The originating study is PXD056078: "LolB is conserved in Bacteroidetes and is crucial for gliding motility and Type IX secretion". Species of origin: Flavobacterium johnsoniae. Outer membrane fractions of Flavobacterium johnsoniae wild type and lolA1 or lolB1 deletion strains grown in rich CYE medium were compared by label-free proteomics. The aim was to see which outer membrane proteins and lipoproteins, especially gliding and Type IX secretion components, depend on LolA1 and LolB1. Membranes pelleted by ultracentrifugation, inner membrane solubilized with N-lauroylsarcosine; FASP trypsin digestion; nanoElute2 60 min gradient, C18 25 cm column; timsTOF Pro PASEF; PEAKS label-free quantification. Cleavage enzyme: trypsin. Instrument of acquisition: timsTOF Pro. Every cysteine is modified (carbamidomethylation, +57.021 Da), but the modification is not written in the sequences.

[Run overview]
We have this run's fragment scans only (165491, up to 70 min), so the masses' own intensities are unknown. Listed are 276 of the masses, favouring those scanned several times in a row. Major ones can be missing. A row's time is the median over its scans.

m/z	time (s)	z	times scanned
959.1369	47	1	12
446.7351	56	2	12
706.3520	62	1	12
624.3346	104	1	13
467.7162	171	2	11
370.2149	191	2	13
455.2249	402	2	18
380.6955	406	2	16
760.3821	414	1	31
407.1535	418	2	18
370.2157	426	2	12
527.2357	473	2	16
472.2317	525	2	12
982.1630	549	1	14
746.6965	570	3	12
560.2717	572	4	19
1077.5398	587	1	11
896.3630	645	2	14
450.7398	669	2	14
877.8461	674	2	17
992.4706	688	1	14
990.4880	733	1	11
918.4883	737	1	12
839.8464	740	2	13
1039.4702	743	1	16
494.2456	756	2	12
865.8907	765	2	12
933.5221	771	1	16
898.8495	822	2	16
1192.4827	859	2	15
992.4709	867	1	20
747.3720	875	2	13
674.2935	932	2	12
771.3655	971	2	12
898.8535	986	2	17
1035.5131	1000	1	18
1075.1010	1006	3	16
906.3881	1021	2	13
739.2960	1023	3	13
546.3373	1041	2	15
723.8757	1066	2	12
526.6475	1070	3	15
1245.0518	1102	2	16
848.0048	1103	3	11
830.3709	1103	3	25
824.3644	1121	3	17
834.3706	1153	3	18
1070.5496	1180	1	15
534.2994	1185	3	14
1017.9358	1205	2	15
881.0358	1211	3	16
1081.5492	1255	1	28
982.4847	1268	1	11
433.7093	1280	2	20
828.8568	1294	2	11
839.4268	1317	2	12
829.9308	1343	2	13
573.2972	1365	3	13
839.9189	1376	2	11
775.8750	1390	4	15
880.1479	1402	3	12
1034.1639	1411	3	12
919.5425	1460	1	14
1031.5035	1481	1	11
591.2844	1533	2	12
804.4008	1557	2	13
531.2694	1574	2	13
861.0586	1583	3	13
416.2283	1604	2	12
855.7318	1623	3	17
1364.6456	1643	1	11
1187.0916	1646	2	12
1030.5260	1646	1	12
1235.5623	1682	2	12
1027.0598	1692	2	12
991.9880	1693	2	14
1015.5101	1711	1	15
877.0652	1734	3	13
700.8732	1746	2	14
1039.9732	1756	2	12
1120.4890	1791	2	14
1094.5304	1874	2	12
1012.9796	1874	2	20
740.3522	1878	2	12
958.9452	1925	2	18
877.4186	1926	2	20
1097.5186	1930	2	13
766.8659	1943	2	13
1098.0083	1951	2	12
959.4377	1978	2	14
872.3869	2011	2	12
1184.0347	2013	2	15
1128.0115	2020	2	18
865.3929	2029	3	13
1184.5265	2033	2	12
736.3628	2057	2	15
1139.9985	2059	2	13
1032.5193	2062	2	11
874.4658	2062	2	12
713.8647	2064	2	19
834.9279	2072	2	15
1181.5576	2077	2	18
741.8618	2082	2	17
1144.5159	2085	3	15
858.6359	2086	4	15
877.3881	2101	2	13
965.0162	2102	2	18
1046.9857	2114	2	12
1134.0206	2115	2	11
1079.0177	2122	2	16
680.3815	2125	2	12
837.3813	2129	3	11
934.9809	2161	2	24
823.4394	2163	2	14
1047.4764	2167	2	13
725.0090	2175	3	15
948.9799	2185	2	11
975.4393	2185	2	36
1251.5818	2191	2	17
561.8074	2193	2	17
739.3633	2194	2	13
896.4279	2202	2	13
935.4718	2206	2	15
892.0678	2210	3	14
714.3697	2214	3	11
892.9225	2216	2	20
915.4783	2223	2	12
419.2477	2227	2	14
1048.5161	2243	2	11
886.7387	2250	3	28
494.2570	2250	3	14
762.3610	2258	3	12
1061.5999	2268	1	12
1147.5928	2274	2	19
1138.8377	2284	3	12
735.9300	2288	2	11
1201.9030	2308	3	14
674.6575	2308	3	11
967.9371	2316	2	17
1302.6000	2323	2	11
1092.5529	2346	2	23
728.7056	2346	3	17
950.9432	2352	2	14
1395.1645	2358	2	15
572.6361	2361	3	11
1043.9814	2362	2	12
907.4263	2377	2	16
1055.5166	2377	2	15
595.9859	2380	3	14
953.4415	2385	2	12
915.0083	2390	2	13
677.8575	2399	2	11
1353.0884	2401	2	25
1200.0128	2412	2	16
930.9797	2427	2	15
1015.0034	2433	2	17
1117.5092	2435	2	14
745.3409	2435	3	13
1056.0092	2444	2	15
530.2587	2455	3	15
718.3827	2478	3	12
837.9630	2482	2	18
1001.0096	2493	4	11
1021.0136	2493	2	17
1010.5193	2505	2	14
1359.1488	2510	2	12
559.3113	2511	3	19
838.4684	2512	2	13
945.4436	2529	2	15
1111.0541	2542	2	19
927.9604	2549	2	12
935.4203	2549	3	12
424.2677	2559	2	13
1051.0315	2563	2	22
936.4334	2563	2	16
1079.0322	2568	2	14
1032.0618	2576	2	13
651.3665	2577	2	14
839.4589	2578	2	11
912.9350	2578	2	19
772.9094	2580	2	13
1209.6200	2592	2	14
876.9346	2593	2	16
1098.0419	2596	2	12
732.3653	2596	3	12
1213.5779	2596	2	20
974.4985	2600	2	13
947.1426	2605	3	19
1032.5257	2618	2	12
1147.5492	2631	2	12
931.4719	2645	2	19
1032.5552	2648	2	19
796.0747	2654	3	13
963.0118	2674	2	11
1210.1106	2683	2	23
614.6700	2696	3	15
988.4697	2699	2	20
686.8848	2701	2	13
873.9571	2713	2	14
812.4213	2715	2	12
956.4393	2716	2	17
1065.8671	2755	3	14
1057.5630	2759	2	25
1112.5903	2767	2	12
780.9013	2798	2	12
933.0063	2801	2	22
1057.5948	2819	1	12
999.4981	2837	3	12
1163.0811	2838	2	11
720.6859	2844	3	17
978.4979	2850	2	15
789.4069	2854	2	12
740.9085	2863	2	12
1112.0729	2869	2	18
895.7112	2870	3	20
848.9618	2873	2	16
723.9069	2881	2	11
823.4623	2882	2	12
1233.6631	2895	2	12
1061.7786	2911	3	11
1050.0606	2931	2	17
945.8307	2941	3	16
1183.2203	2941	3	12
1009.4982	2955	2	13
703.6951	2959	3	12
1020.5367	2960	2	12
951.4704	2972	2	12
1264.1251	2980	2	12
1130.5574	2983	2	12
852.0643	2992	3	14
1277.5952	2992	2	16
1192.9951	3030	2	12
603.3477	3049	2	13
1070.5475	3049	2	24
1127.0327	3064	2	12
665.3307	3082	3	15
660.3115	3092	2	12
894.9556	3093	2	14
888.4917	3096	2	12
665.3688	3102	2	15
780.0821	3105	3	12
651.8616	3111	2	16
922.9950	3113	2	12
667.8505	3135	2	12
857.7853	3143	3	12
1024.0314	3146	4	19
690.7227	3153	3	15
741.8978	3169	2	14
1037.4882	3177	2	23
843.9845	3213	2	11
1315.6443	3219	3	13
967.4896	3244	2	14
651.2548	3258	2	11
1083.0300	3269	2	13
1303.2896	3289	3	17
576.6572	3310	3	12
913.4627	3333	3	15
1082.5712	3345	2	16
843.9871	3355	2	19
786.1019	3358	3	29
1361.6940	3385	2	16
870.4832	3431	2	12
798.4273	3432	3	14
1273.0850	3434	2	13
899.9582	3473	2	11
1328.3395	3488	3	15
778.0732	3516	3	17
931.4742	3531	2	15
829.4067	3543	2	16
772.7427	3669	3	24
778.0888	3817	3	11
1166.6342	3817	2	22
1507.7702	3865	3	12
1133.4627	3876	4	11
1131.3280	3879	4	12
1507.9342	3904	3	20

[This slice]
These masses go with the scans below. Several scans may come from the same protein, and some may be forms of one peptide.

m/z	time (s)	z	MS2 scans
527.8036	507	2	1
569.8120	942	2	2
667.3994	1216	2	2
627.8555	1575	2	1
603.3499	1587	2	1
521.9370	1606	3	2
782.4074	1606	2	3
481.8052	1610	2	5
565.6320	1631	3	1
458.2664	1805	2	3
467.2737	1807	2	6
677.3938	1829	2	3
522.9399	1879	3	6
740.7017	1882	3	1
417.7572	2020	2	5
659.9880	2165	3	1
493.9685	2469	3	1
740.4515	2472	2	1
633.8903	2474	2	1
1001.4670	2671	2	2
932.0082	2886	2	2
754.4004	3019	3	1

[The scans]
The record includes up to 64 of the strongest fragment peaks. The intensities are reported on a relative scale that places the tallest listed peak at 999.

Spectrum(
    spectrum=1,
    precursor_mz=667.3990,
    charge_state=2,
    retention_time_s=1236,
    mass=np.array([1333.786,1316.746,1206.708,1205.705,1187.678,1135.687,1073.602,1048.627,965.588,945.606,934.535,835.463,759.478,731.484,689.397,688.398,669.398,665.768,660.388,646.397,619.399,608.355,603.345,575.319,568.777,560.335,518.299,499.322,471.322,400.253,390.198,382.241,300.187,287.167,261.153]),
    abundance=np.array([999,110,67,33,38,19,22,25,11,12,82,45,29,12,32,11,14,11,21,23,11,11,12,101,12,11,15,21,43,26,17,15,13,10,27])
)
Putative peptide: KASIVFIGKENK
Reliability: high, 99%
Ions assigned: 261.153 (y(2)); 287.167 (b(3)); 382.241 (b(4)-H2O); 390.198 (y(3)); 400.253 (b(4)); 499.322 (b(5)); 518.299 (y(4)); 575.319 (y(5)); 603.345 (y(11)++); 646.397 (b(6)); 688.398 (y(6)); 731.484 (a(7)); 759.478 (b(7)); 835.463 (y(7)); 934.535 (y(8)); 1187.678 (b(11)); 1205.705 (y(11)); 1333.786 (prec)

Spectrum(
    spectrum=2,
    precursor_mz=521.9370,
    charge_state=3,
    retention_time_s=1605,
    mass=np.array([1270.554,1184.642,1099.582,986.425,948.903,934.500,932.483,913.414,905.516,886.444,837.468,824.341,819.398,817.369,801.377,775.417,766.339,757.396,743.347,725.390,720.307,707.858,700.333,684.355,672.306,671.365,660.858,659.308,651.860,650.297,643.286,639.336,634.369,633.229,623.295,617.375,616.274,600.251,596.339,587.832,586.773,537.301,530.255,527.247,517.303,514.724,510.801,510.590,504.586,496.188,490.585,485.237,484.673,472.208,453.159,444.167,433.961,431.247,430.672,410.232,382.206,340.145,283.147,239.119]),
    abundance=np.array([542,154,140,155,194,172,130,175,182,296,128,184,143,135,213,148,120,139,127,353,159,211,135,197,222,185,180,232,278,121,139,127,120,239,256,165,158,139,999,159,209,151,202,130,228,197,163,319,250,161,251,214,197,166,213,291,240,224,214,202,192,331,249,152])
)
Putative peptide: NEETGKAEANIFIK
Reliability: fairly high, 90%
Ions assigned: 517.303 (y(9)++); 537.301 (y(10)-NH3++); 587.832 (y(11)-NH3++); 596.339 (y(11)++); 617.375 (y(5)-NH3); 651.860 (y(12)-H2O++); 659.308 (b(6)); 660.858 (y(12)++); 700.333 (b(13)-H2O++); 725.390 (y(13)++); 905.516 (y(8))

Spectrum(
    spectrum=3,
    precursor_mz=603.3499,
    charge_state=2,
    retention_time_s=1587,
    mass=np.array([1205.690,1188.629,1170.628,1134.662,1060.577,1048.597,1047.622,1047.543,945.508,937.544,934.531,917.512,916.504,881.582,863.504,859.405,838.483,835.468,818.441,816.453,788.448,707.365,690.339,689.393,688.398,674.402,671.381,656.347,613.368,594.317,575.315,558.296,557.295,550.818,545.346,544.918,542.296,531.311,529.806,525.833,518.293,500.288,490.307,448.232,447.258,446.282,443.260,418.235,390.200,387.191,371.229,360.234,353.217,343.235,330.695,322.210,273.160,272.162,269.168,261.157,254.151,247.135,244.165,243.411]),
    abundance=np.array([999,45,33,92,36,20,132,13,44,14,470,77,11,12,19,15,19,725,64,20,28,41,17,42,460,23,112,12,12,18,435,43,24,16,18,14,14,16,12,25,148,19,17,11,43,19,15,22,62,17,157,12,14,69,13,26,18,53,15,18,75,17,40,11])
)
Compared with scan 1, this peptide measures about 128.10 Da lighter. Recurring here: that scan's y(2), y(3), y(5), y(7) and y(8). Shifted by that mass: that scan's b(4) to 272.162 (b(3) here), b(5) to 371.229 (b(4) here), b(6) to 518.293 (b(5) here).
Putative peptide: ASIVFIGKENK
Reliability: high, 99%
Ions assigned: 244.165 (a(3)); 254.151 (b(3)-H2O); 261.157 (y(2)); 272.162 (b(3)); 343.235 (a(4)); 353.217 (b(4)-H2O); 371.229 (b(4)); 390.200 (y(3)); 418.235 (y(7)++); 447.258 (int(SIVF)); 500.288 (b(5)-H2O); 518.293 (b(5)); 557.295 (y(5)-H2O); 558.296 (y(5)-NH3); 575.315 (y(5)); 613.368 (b(6)-H2O); 671.381 (y(6)-NH3); 688.398 (b(7)); 818.441 (y(7)-NH3); 835.468 (y(7)); 917.512 (y(8)-NH3); 934.531 (y(8)); 1047.622 (y(9)); 1134.662 (y(10)); 1205.690 (prec)

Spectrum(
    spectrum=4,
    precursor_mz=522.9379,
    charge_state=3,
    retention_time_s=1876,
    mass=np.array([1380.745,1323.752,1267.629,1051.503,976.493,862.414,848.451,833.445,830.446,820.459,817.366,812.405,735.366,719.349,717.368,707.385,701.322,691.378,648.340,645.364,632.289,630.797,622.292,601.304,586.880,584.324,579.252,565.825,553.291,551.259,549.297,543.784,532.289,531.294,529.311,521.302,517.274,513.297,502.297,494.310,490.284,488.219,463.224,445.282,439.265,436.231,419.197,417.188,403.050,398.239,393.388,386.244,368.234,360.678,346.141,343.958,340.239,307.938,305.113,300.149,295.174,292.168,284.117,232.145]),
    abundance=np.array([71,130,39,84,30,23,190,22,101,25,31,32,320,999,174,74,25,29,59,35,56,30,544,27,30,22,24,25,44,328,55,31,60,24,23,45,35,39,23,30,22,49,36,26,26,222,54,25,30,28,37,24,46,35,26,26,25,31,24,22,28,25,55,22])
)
Putative peptide: ADIYKGSIPADFGGR
Reliability: high, 99%
Ions assigned: 232.145 (y(2)); 292.168 (int(YK)); 386.244 (int(KGSI)); 419.197 (y(4)-NH3); 436.231 (y(4)); 463.224 (b(4)); 488.219 (int(PADFG)); 543.784 (y(11)-H2O++); 551.259 (y(5)); 622.292 (y(6)); 648.340 (b(6)); 717.368 (b(7)-H2O); 719.349 (y(7)); 735.366 (b(7)); 820.459 (a(8)); 830.446 (b(8)-H2O); 848.451 (b(8)); 976.493 (y(10)); 1267.629 (y(12)); 1380.745 (y(13))

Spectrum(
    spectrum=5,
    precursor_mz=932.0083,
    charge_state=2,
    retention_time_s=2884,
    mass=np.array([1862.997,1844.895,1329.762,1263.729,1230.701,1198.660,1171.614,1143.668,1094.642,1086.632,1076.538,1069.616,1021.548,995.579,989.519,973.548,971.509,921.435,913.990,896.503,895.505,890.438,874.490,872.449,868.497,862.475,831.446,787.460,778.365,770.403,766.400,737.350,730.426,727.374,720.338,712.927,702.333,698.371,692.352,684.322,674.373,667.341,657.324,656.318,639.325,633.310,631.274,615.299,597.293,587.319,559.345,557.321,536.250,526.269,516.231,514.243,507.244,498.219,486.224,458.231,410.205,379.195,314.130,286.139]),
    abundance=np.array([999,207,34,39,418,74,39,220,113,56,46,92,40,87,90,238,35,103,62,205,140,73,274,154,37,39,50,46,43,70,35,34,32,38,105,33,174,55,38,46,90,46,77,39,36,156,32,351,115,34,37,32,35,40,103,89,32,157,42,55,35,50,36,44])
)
Putative peptide: TTETTVSGLVSIDIEGIK
Reliability: high, 99%
Ions assigned: 314.130 (b(3)-H2O); 516.231 (b(5)-H2O); 559.345 (y(5)); 615.299 (b(6)-H2O); 633.310 (b(6)); 674.373 (y(6)); 702.333 (b(7)-H2O); 720.338 (b(7)); 787.460 (y(7)); 872.449 (b(9)-H2O); 874.490 (y(8)); 890.438 (b(9)); 971.509 (b(10)-H2O); 973.548 (y(9)); 989.519 (b(10)); 1069.616 (y(10)-NH3); 1076.538 (b(11)); 1086.632 (y(10)); 1143.668 (y(11)); 1171.614 (b(12)-H2O); 1230.701 (y(12)); 1329.762 (y(13)); 1862.997 (prec)

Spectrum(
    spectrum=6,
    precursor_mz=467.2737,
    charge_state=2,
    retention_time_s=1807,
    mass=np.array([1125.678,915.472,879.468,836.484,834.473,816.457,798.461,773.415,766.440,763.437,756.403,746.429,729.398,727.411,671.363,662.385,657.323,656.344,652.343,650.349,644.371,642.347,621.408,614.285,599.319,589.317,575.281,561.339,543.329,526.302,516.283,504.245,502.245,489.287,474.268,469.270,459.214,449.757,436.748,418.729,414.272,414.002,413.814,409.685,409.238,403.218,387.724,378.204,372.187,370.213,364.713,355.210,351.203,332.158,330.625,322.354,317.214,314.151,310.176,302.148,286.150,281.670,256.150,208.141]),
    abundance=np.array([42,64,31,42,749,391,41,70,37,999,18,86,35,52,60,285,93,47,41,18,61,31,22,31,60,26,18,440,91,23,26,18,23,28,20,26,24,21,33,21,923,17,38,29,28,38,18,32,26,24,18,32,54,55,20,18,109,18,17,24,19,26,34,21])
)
Putative peptide: VATTFPGIK
Reliability: high, 99%
Ions assigned: 302.148 (int(FPG)); 317.214 (y(3)); 414.272 (y(4)); 561.339 (y(5)); 599.319 (b(6)-H2O); 644.371 (y(6)-H2O); 656.344 (b(7)-H2O); 662.385 (y(6)); 763.437 (y(7)); 816.457 (y(8)-H2O); 834.473 (y(8))

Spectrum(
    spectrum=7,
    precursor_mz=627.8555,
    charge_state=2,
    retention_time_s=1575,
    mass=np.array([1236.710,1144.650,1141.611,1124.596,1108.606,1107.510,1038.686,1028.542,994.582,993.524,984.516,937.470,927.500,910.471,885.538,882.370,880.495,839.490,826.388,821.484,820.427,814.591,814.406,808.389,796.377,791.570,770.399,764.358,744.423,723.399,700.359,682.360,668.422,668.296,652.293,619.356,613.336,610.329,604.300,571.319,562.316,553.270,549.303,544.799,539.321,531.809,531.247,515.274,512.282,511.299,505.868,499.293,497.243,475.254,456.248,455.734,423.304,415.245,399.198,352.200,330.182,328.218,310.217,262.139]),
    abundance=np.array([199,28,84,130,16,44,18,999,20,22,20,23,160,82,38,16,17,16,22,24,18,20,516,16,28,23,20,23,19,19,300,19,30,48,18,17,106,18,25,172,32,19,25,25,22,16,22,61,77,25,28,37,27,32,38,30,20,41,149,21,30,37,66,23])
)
Putative peptide: ILTLNSTIHDK
Reliability: high, 99%
Ions assigned: 262.139 (y(2)); 310.217 (b(3)-H2O); 328.218 (b(3)); 352.200 (int(TIH)); 399.198 (y(3)); 423.304 (b(4)-H2O); 455.734 (y(8)-NH3++); 512.282 (y(4)); 562.316 (y(10)-H2O++); 571.319 (y(10)++); 613.336 (y(5)); 682.360 (y(6)-H2O); 700.359 (y(6)); 814.406 (y(7)); 839.490 (b(8)-NH3); 910.471 (y(8)-NH3); 927.500 (y(8)); 1028.542 (y(9)); 1108.606 (b(10)); 1124.596 (y(10)-NH3); 1141.611 (y(10))

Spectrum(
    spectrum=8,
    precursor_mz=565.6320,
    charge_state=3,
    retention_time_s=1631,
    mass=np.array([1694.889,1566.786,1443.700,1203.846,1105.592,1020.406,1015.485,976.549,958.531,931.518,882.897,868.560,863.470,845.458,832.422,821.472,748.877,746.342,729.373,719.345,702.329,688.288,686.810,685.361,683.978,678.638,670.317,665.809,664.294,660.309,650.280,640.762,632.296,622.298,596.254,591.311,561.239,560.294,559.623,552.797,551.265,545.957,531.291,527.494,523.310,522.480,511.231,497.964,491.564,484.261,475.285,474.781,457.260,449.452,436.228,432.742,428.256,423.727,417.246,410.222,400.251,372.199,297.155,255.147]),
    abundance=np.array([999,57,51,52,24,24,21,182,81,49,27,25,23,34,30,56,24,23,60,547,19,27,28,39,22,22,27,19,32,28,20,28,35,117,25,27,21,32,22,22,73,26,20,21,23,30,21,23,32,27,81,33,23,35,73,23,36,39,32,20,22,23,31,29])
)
Against scan 4, this peptide measures about 128.08 Da heavier. Shared peaks include scan 4's y(4), y(5), y(6) and y(7). Shifted by that mass: scan 4's b(4) to 591.311 (b(5) here), b(8) to 976.549 (b(9) here).
Putative peptide: KADIYKGSIPADFGGR
Reliability: high, 99%
Ions assigned: 297.155 (b(3)-H2O); 423.727 (b(8)-NH3++); 428.256 (b(4)); 436.228 (y(4)); 551.265 (y(5)); 552.797 (y(11)++); 559.623 (prec-H2O+++); 591.311 (b(5)); 622.298 (y(6)); 702.329 (y(7)-NH3); 719.345 (y(7)); 832.422 (y(8)); 845.458 (b(8)-H2O); 863.470 (b(8)); 958.531 (b(9)-H2O); 976.549 (b(9)); 1566.786 (y(15)); 1694.889 (prec)

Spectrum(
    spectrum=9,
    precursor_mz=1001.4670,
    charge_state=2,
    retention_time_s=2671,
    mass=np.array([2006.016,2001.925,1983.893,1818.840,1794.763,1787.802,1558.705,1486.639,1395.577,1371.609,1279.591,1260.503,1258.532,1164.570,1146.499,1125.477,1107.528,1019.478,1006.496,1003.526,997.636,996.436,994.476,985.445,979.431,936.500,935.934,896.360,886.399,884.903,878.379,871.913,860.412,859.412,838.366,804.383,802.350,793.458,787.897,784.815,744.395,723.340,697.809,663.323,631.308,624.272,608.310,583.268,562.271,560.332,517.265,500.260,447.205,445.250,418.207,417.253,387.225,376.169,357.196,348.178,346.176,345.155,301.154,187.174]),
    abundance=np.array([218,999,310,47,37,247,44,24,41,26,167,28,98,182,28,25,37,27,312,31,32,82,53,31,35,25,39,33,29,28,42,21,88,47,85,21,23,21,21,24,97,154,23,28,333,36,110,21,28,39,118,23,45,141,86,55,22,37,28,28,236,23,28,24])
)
Putative peptide: TLMVYDDGTFDINVNER
Reliability: high, 99%
Ions assigned: 346.176 (b(3)); 417.253 (a(4)); 418.207 (y(3)); 445.250 (b(4)); 517.265 (y(4)); 608.310 (b(5)); 631.308 (y(5)); 697.809 (y(12)++); 723.340 (b(6)); 744.395 (y(6)); 838.366 (b(7)); 859.412 (y(7)); 996.436 (b(9)); 1006.496 (y(8)); 1107.528 (y(9)); 1125.477 (b(10)-H2O); 1164.570 (y(10)); 1258.532 (b(11)); 1279.591 (y(11)); 1371.609 (b(12)); 1787.802 (y(15)); 2001.925 (prec)

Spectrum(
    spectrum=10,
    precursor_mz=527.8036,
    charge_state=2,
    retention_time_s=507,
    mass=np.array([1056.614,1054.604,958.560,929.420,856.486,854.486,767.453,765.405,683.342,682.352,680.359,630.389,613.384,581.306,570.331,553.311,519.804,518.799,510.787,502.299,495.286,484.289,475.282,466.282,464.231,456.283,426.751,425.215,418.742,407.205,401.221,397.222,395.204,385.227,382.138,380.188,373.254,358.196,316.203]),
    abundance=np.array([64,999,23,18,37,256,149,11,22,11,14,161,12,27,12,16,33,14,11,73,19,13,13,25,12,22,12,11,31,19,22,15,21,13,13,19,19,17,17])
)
Putative peptide: SLSHKEVVR
Reliability: high, 99%
Ions assigned: 373.254 (y(3)); 395.204 (int(HKE)); 397.222 (a(4)); 407.205 (b(4)-H2O); 418.742 (y(7)-H2O++); 425.215 (b(4)); 456.283 (int(KEVV)); 475.282 (y(8)-H2O++); 484.289 (y(8)++); 502.299 (y(4)); 518.799 (prec-H2O++); 553.311 (b(5)); 630.389 (y(5)); 682.352 (b(6)); 767.453 (y(6)); 854.486 (y(7)); 1054.604 (prec)

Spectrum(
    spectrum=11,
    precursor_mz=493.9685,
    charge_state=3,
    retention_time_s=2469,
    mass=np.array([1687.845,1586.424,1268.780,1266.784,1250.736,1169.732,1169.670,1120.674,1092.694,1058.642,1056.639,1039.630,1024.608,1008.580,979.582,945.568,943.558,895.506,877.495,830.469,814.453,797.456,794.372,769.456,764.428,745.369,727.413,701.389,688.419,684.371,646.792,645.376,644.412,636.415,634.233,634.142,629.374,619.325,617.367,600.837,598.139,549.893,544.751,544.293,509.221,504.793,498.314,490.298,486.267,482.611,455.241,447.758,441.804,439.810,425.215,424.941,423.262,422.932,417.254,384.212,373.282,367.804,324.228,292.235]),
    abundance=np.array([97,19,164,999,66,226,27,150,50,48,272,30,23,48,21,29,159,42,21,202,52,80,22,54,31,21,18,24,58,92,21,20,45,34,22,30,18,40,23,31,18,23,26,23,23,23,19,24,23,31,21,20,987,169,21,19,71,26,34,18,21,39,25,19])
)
Putative peptide: NVPLILGERDILK
Reliability: high, 99%
Ions assigned: 324.228 (int(PLI)); 373.282 (y(3)); 422.932 (y(11)+++); 644.412 (y(5)); 830.469 (y(7)); 943.558 (y(8)); 1039.630 (y(9)-NH3); 1056.639 (y(9)); 1169.732 (y(10)); 1266.784 (y(11))

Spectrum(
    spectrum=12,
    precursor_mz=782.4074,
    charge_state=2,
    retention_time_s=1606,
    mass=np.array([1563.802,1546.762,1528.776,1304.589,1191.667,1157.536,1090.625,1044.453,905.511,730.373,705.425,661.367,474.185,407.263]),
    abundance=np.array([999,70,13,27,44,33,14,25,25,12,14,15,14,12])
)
Putative peptide: NEETGKAEANIFIK
Reliability: high, 99%
Ions assigned: 407.263 (y(3)); 474.185 (b(4)); 705.425 (y(6)); 905.511 (y(8)); 1044.453 (b(10)); 1090.625 (y(10)); 1157.536 (b(11)); 1191.667 (y(11)); 1563.802 (prec)

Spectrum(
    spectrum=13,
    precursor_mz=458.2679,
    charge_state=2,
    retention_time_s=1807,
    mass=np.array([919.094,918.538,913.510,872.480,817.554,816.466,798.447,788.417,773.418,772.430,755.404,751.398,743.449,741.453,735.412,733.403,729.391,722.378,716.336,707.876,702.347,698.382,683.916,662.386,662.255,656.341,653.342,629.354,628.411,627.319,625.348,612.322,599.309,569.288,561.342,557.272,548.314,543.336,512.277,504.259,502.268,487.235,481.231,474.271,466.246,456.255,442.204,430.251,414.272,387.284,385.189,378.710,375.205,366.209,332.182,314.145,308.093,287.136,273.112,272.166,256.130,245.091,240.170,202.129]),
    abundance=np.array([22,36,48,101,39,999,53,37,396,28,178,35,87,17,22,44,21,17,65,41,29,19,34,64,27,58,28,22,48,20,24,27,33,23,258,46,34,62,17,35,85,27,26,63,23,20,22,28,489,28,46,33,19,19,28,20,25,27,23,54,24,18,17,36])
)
Against scan 6, this peptide measures about 18.01 Da lighter. Shared peaks include that scan's y(4), y(5) and y(6). Moved by the same mass: that scan's y(8) to 816.466.
Putative peptide: VAT(-h2o)TFPGIK
Reliability: fairly high, 85%
Alternative assignments: anything else - very low, 15%
Ions assigned: 256.130 (int(AT(-h2o)T)); 414.272 (y(4)); 474.271 (a(5)); 502.268 (b(5)); 561.342 (y(5)); 656.341 (b(7)); 662.386 (y(6)); 798.447 (y(8)-H2O); 816.466 (y(8))

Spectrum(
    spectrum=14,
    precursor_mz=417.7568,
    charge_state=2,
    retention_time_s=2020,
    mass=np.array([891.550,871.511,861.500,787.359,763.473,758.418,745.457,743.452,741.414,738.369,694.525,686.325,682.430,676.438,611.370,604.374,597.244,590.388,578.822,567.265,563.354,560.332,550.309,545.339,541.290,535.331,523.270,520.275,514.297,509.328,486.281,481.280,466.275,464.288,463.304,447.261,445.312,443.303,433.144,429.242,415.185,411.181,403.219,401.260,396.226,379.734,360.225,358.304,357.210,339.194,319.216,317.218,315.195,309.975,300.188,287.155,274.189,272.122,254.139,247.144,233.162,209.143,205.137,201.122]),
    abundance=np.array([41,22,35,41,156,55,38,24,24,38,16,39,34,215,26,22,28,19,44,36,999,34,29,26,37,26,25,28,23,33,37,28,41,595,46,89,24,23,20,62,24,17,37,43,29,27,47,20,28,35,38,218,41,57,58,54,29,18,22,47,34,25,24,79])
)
Relative to scan 3, the neutral mass is about 371.19 Da lighter. Shifted by that mass: that scan's y(7) to 464.288 (y(4) here), y(8) to 563.354 (y(5) here), y(9) to 676.438 (y(6) here), y(10) to 763.473 (y(7) here).
Putative peptide: ASIVFIGK
Reliability: high, 99%
Ions assigned: 201.122 (int(SI)); 247.144 (int(VF)); 300.188 (y(3)-NH3); 317.218 (y(3)); 360.225 (int(IVF)); 447.261 (y(4)-NH3); 464.288 (y(4)); 563.354 (y(5)); 676.438 (y(6)); 745.457 (y(7)-H2O); 763.473 (y(7))

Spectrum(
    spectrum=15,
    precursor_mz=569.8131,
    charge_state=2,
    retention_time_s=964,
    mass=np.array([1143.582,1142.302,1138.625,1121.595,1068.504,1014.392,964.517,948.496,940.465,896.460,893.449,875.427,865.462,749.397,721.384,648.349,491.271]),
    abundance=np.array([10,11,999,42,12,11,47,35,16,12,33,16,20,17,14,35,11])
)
Putative peptide: RNYTITGSVK
Reliability: fairly high, 90%
Ions assigned: 648.349 (b(5)); 749.397 (b(6)); 875.427 (b(8)-H2O); 893.449 (b(8)); 964.517 (y(9)-H2O); 1138.625 (prec)

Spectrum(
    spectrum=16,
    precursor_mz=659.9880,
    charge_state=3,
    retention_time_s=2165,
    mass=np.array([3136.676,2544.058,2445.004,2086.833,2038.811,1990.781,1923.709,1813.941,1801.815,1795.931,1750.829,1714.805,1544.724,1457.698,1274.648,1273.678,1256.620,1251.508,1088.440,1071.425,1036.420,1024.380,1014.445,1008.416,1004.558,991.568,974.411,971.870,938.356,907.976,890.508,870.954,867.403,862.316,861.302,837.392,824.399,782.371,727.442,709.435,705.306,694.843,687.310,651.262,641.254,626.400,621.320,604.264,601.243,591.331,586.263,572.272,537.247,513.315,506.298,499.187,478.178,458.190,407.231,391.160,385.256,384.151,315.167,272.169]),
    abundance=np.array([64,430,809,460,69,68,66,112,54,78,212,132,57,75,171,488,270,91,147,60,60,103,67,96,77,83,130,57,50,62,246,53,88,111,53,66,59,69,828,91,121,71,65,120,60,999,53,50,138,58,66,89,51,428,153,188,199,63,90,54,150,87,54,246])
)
Putative peptide: NISTSSDPDGNYTLQLPR
Reliability: high, 99%
Ions assigned: 272.169 (y(2)); 315.167 (b(3)); 384.151 (int(PDGN)); 385.256 (y(3)); 513.315 (y(4)); 572.272 (b(6)-H2O); 626.400 (y(5)); 694.843 (y(12)++); 705.306 (b(7)); 709.435 (y(6)-H2O); 727.442 (y(6)); 867.403 (y(16)-NH3++); 890.508 (y(7)); 974.411 (b(10)); 1004.558 (y(8)); 1071.425 (b(11)-NH3); 1088.440 (b(11)); 1251.508 (b(12)); 1256.620 (y(11)-NH3); 1273.678 (y(11)); 1457.698 (y(13)-H2O); 1544.724 (y(14)-H2O); 1750.829 (y(16))

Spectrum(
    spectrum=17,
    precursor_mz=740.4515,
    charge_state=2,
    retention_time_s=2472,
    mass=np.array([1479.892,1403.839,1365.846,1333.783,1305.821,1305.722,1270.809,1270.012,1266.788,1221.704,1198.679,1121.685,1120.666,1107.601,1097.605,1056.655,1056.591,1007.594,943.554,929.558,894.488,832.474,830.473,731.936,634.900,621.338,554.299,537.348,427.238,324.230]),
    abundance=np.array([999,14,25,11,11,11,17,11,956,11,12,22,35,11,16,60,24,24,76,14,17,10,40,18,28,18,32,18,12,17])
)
Same neutral mass as scan 11, at another charge and at about the same time. Shared peaks include that scan's y(7), y(8), y(9) and y(11).
Putative peptide: NVPLILGERDILK
Reliability: high, 99%
Ions assigned: 324.230 (int(PLI)); 537.348 (b(5)); 731.936 (prec-NH3++); 830.473 (y(7)); 943.554 (y(8)); 1056.655 (y(9)); 1107.601 (b(10)); 1266.788 (y(11)); 1333.783 (b(12)); 1365.846 (y(12)); 1479.892 (prec)

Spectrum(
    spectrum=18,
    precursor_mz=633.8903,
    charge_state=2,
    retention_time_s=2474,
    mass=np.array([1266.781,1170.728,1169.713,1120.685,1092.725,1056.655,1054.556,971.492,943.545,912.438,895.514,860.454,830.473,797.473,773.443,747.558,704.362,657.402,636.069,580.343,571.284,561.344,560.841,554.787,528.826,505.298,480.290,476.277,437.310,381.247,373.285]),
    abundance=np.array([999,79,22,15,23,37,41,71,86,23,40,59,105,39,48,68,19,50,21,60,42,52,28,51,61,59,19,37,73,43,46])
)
Against scan 11, the neutral mass is about 213.12 Da lighter. The peaks in common include scan 11's y(3), y(7), y(8), y(9) and y(10).
Putative peptide: PLILGERDILK
Reliability: high, 99%
Ions assigned: 373.285 (y(3)); 437.310 (b(4)); 528.826 (y(9)++); 560.841 (b(10)++); 773.443 (y(6)); 830.473 (y(7)); 943.545 (y(8)); 1056.655 (y(9)); 1120.685 (b(10)); 1169.713 (y(10)); 1266.781 (prec)

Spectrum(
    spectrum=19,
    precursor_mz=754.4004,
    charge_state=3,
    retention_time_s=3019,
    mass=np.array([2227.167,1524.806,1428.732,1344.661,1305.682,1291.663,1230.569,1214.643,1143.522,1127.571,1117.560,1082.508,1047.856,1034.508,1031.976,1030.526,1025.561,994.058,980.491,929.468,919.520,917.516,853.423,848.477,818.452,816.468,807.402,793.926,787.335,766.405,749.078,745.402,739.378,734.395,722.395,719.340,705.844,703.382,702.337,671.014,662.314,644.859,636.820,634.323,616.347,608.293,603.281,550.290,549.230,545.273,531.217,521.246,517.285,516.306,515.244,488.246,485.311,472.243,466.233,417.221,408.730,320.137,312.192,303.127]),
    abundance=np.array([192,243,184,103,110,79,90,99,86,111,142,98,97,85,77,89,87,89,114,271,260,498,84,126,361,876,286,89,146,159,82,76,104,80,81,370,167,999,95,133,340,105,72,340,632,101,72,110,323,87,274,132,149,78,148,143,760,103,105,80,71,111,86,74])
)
Putative peptide: FSGEGAIGPITSNLTLSMPIQK
Reliability: high, 99%
Ions assigned: 312.192 (int(PIT)); 408.730 (y(7)++); 485.311 (y(4)); 531.217 (b(6)-H2O); 549.230 (b(6)); 616.347 (y(5)); 634.323 (a(7)); 662.314 (b(7)); 703.382 (y(6)); 719.340 (b(8)); 816.468 (y(7)); 848.477 (y(16)-NH3++); 917.516 (y(8)); 929.468 (b(10)); 1030.526 (b(11)); 1117.560 (b(12)); 1214.643 (y(11)-NH3); 1344.661 (b(14))

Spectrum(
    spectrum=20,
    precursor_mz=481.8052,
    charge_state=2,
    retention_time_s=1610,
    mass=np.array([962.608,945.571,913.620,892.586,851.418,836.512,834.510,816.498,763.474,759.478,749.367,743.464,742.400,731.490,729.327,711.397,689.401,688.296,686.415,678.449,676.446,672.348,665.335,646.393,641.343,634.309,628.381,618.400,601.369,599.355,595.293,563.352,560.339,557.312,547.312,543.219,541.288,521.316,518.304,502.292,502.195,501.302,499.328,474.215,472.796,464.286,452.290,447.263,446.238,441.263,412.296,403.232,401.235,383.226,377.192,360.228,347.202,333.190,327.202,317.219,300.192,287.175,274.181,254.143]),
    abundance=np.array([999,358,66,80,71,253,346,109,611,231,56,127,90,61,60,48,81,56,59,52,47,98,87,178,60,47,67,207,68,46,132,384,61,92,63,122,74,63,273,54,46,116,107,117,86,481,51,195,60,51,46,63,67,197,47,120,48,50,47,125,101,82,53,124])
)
Compared with scan 14, this peptide measures about 128.10 Da heavier. The peaks in common include scan 14's y(3), y(4), y(5), y(6) and y(7).
Putative peptide: KASIVFIGK
Reliability: high, 99%
Ions assigned: 287.175 (b(3)); 300.192 (y(3)-NH3); 317.219 (y(3)); 360.228 (int(IVF)); 383.226 (b(4)-NH3); 447.263 (y(4)-NH3); 464.286 (y(4)); 472.796 (prec-H2O++); 499.328 (b(5)); 563.352 (y(5)); 618.400 (a(6)); 628.381 (b(6)-H2O); 646.393 (b(6)); 676.446 (y(6)); 759.478 (b(7)); 763.474 (y(7)); 816.498 (b(8)); 834.510 (y(8)); 962.608 (prec)

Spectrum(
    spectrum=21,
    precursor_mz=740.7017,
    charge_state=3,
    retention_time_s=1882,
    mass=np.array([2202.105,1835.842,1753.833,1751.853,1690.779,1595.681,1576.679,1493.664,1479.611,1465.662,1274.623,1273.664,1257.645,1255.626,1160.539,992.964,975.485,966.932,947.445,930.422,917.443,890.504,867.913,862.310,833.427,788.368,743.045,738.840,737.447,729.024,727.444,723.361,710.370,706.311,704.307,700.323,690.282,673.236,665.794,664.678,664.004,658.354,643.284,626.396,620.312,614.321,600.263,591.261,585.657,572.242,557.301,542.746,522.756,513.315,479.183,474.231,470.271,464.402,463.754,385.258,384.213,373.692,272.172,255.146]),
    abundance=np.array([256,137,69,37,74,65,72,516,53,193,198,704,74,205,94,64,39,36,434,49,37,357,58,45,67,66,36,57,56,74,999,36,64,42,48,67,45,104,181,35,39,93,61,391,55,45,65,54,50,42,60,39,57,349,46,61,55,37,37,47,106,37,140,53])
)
Compared with scan 16, the neutral mass is about 242.14 Da heavier. Recurring here: scan 16's y(2), y(3), y(4), y(5), y(6), y(7) and y(11). Shifted by that mass: that scan's b(3) to 557.301 (b(5) here), b(7) to 947.445 (b(9) here), b(12) to 1493.664 (b(14) here).
Putative peptide: NKNISTSSDPDGNYTLQLPR
Reliability: high, 99%
Ions assigned: 255.146 (y(2)-NH3); 272.172 (y(2)); 385.258 (y(3)); 470.271 (b(4)); 474.231 (b(9)++); 513.315 (y(4)); 522.756 (b(10)++); 557.301 (b(5)); 600.263 (b(12)-NH3++); 626.396 (y(5)); 658.354 (b(6)); 665.794 (b(13)++); 727.444 (y(6)); 890.504 (y(7)); 930.422 (b(9)-NH3); 947.445 (b(9)); 1255.626 (y(11)-H2O); 1273.664 (y(11)); 1465.662 (a(14)); 1493.664 (b(14)); 1576.679 (b(15)-H2O); 1690.779 (b(16)-NH3); 1835.842 (b(17))

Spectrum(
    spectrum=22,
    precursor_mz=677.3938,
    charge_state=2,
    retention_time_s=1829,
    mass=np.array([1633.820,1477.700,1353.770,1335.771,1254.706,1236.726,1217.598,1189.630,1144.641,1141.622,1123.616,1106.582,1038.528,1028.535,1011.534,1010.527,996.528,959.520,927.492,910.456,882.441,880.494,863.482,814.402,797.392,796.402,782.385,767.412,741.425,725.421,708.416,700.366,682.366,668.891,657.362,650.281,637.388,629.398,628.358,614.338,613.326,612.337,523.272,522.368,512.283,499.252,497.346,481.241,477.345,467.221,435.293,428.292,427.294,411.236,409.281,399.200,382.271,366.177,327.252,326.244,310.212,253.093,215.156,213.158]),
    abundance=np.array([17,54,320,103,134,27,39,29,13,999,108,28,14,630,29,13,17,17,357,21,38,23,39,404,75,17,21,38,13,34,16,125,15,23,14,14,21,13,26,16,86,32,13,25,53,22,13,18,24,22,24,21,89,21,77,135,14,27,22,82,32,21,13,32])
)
Relative to scan 7, the neutral mass is about 99.08 Da heavier. The peaks in common include that scan's y(3), y(4), y(5), y(6), y(7), y(8), y(9) and y(10). Shifted by that mass: scan 7's b(3) to 427.294 (b(4) here).
Putative peptide: VILTLNSTIHDK
Reliability: high, 99%
Ions assigned: 213.158 (b(2)); 253.093 (int(HD)); 326.244 (b(3)); 366.177 (int(IHD)); 399.200 (y(3)); 409.281 (b(4)-H2O); 427.294 (b(4)); 512.283 (y(4)); 522.368 (b(5)-H2O); 613.326 (y(5)); 637.388 (b(6)-NH3); 700.366 (y(6)); 796.402 (y(7)-H2O); 797.392 (y(7)-NH3); 814.402 (y(7)); 910.456 (y(8)-NH3); 927.492 (y(8)); 1010.527 (y(9)-H2O); 1028.535 (y(9)); 1123.616 (y(10)-H2O); 1141.622 (y(10)); 1254.706 (y(11)); 1353.770 (prec)

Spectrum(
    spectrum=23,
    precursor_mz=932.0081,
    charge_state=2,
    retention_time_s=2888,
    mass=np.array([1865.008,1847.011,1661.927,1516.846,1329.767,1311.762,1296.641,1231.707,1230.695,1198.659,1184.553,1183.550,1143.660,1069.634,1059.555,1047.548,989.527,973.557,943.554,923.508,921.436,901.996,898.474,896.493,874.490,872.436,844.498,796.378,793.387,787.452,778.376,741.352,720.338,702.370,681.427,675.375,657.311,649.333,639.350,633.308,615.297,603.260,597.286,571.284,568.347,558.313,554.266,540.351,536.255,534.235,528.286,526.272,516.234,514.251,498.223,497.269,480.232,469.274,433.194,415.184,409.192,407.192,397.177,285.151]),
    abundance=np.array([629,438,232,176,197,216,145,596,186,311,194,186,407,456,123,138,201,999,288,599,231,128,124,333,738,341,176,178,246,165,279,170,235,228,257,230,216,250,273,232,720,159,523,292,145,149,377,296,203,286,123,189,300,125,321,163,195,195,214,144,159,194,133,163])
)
Same precursor as scan 5 and at about the same time. The peaks in common include that scan's b(7), b(10), y(7), y(8), y(9), y(11), y(12) and y(13).
Putative peptide: TTETTVSGLVSIDIEGIK
Reliability: fairly high, 90%
Ions assigned: 415.184 (b(4)-H2O); 433.194 (b(4)); 516.234 (b(5)-H2O); 534.235 (b(5)); 615.297 (b(6)-H2O); 633.308 (b(6)); 720.338 (b(7)); 787.452 (y(7)); 872.436 (b(9)-H2O); 874.490 (y(8)); 973.557 (y(9)); 989.527 (b(10)); 1143.660 (y(11)); 1230.695 (y(12)); 1311.762 (y(13)-H2O); 1329.767 (y(13))
Probable second peptide in the scan: LAGGVAVLYVGAASEVEMK/2 at m/z 932.50, with 469.274 (b(6)); 568.347 (b(7)); 681.427 (b(8)); 844.498 (b(9)); 921.436 (y(9))

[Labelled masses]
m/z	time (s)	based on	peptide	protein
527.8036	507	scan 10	SLSHKEVVR	TonB-dependent receptor, plug (A5FJZ8)
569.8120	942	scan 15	RNYTITGSVK	TonB-dependent receptor, plug (A5FJZ8)
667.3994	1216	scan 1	KASIVFIGKENK	TonB-dependent receptor, plug (A5FJZ8)
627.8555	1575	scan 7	ILTLNSTIHDK	TonB-dependent receptor, plug (A5FJZ8)
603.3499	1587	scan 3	ASIVFIGKENK	TonB-dependent receptor, plug (A5FJZ8)
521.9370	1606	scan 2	NEETGKAEANIFIK	TonB-dependent receptor, plug (A5FJZ8)
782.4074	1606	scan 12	NEETGKAEANIFIK	TonB-dependent receptor, plug (A5FJZ8)
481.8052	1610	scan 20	KASIVFIGK	TonB-dependent receptor, plug (A5FJZ8)
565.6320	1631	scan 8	KADIYKGSIPADFGGR	TonB-dependent receptor, plug (A5FJZ8)
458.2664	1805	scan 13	VAT(-h2o)TFPGIK	TonB-dependent receptor, plug (A5FJZ8)
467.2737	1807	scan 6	VATTFPGIK	TonB-dependent receptor, plug (A5FJZ8)
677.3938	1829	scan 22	VILTLNSTIHDK	TonB-dependent receptor, plug (A5FJZ8)
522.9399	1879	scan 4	ADIYKGSIPADFGGR	TonB-dependent receptor, plug (A5FJZ8)
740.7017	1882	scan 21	NKNISTSSDPDGNYTLQLPR	TonB-dependent receptor, plug (A5FJZ8)
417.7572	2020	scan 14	ASIVFIGK	TonB-dependent receptor, plug (A5FJZ8)
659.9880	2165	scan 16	NISTSSDPDGNYTLQLPR	TonB-dependent receptor, plug (A5FJZ8)
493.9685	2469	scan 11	NVPLILGERDILK	TonB-dependent receptor, plug (A5FJZ8)
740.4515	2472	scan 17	NVPLILGERDILK	TonB-dependent receptor, plug (A5FJZ8)
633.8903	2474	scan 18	PLILGERDILK	TonB-dependent receptor, plug (A5FJZ8)
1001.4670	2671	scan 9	TLMVYDDGTFDINVNER	TonB-dependent receptor, plug (A5FJZ8)
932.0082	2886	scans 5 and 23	TTETTVSGLVSIDIEGIK	TonB-dependent receptor, plug (A5FJZ8)
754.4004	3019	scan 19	FSGEGAIGPITSNLTLSMPIQK	TonB-dependent receptor, plug (A5FJZ8)

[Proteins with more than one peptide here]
- Scans 1, 2, 3, 4, 5, 6, 7, 8, 9, 10, 11, 12, 13, 14, 15, 16, 17, 18, 19, 20, 21, 22 and 23: 19 peptides of TonB-dependent receptor, plug (Fjoh_1438, A5FJZ8). These scans cover residues 95-106, 148-159, 164-187, 190-209, 218-243, 259-298, 346-361 and 378-399 of its 928 residues.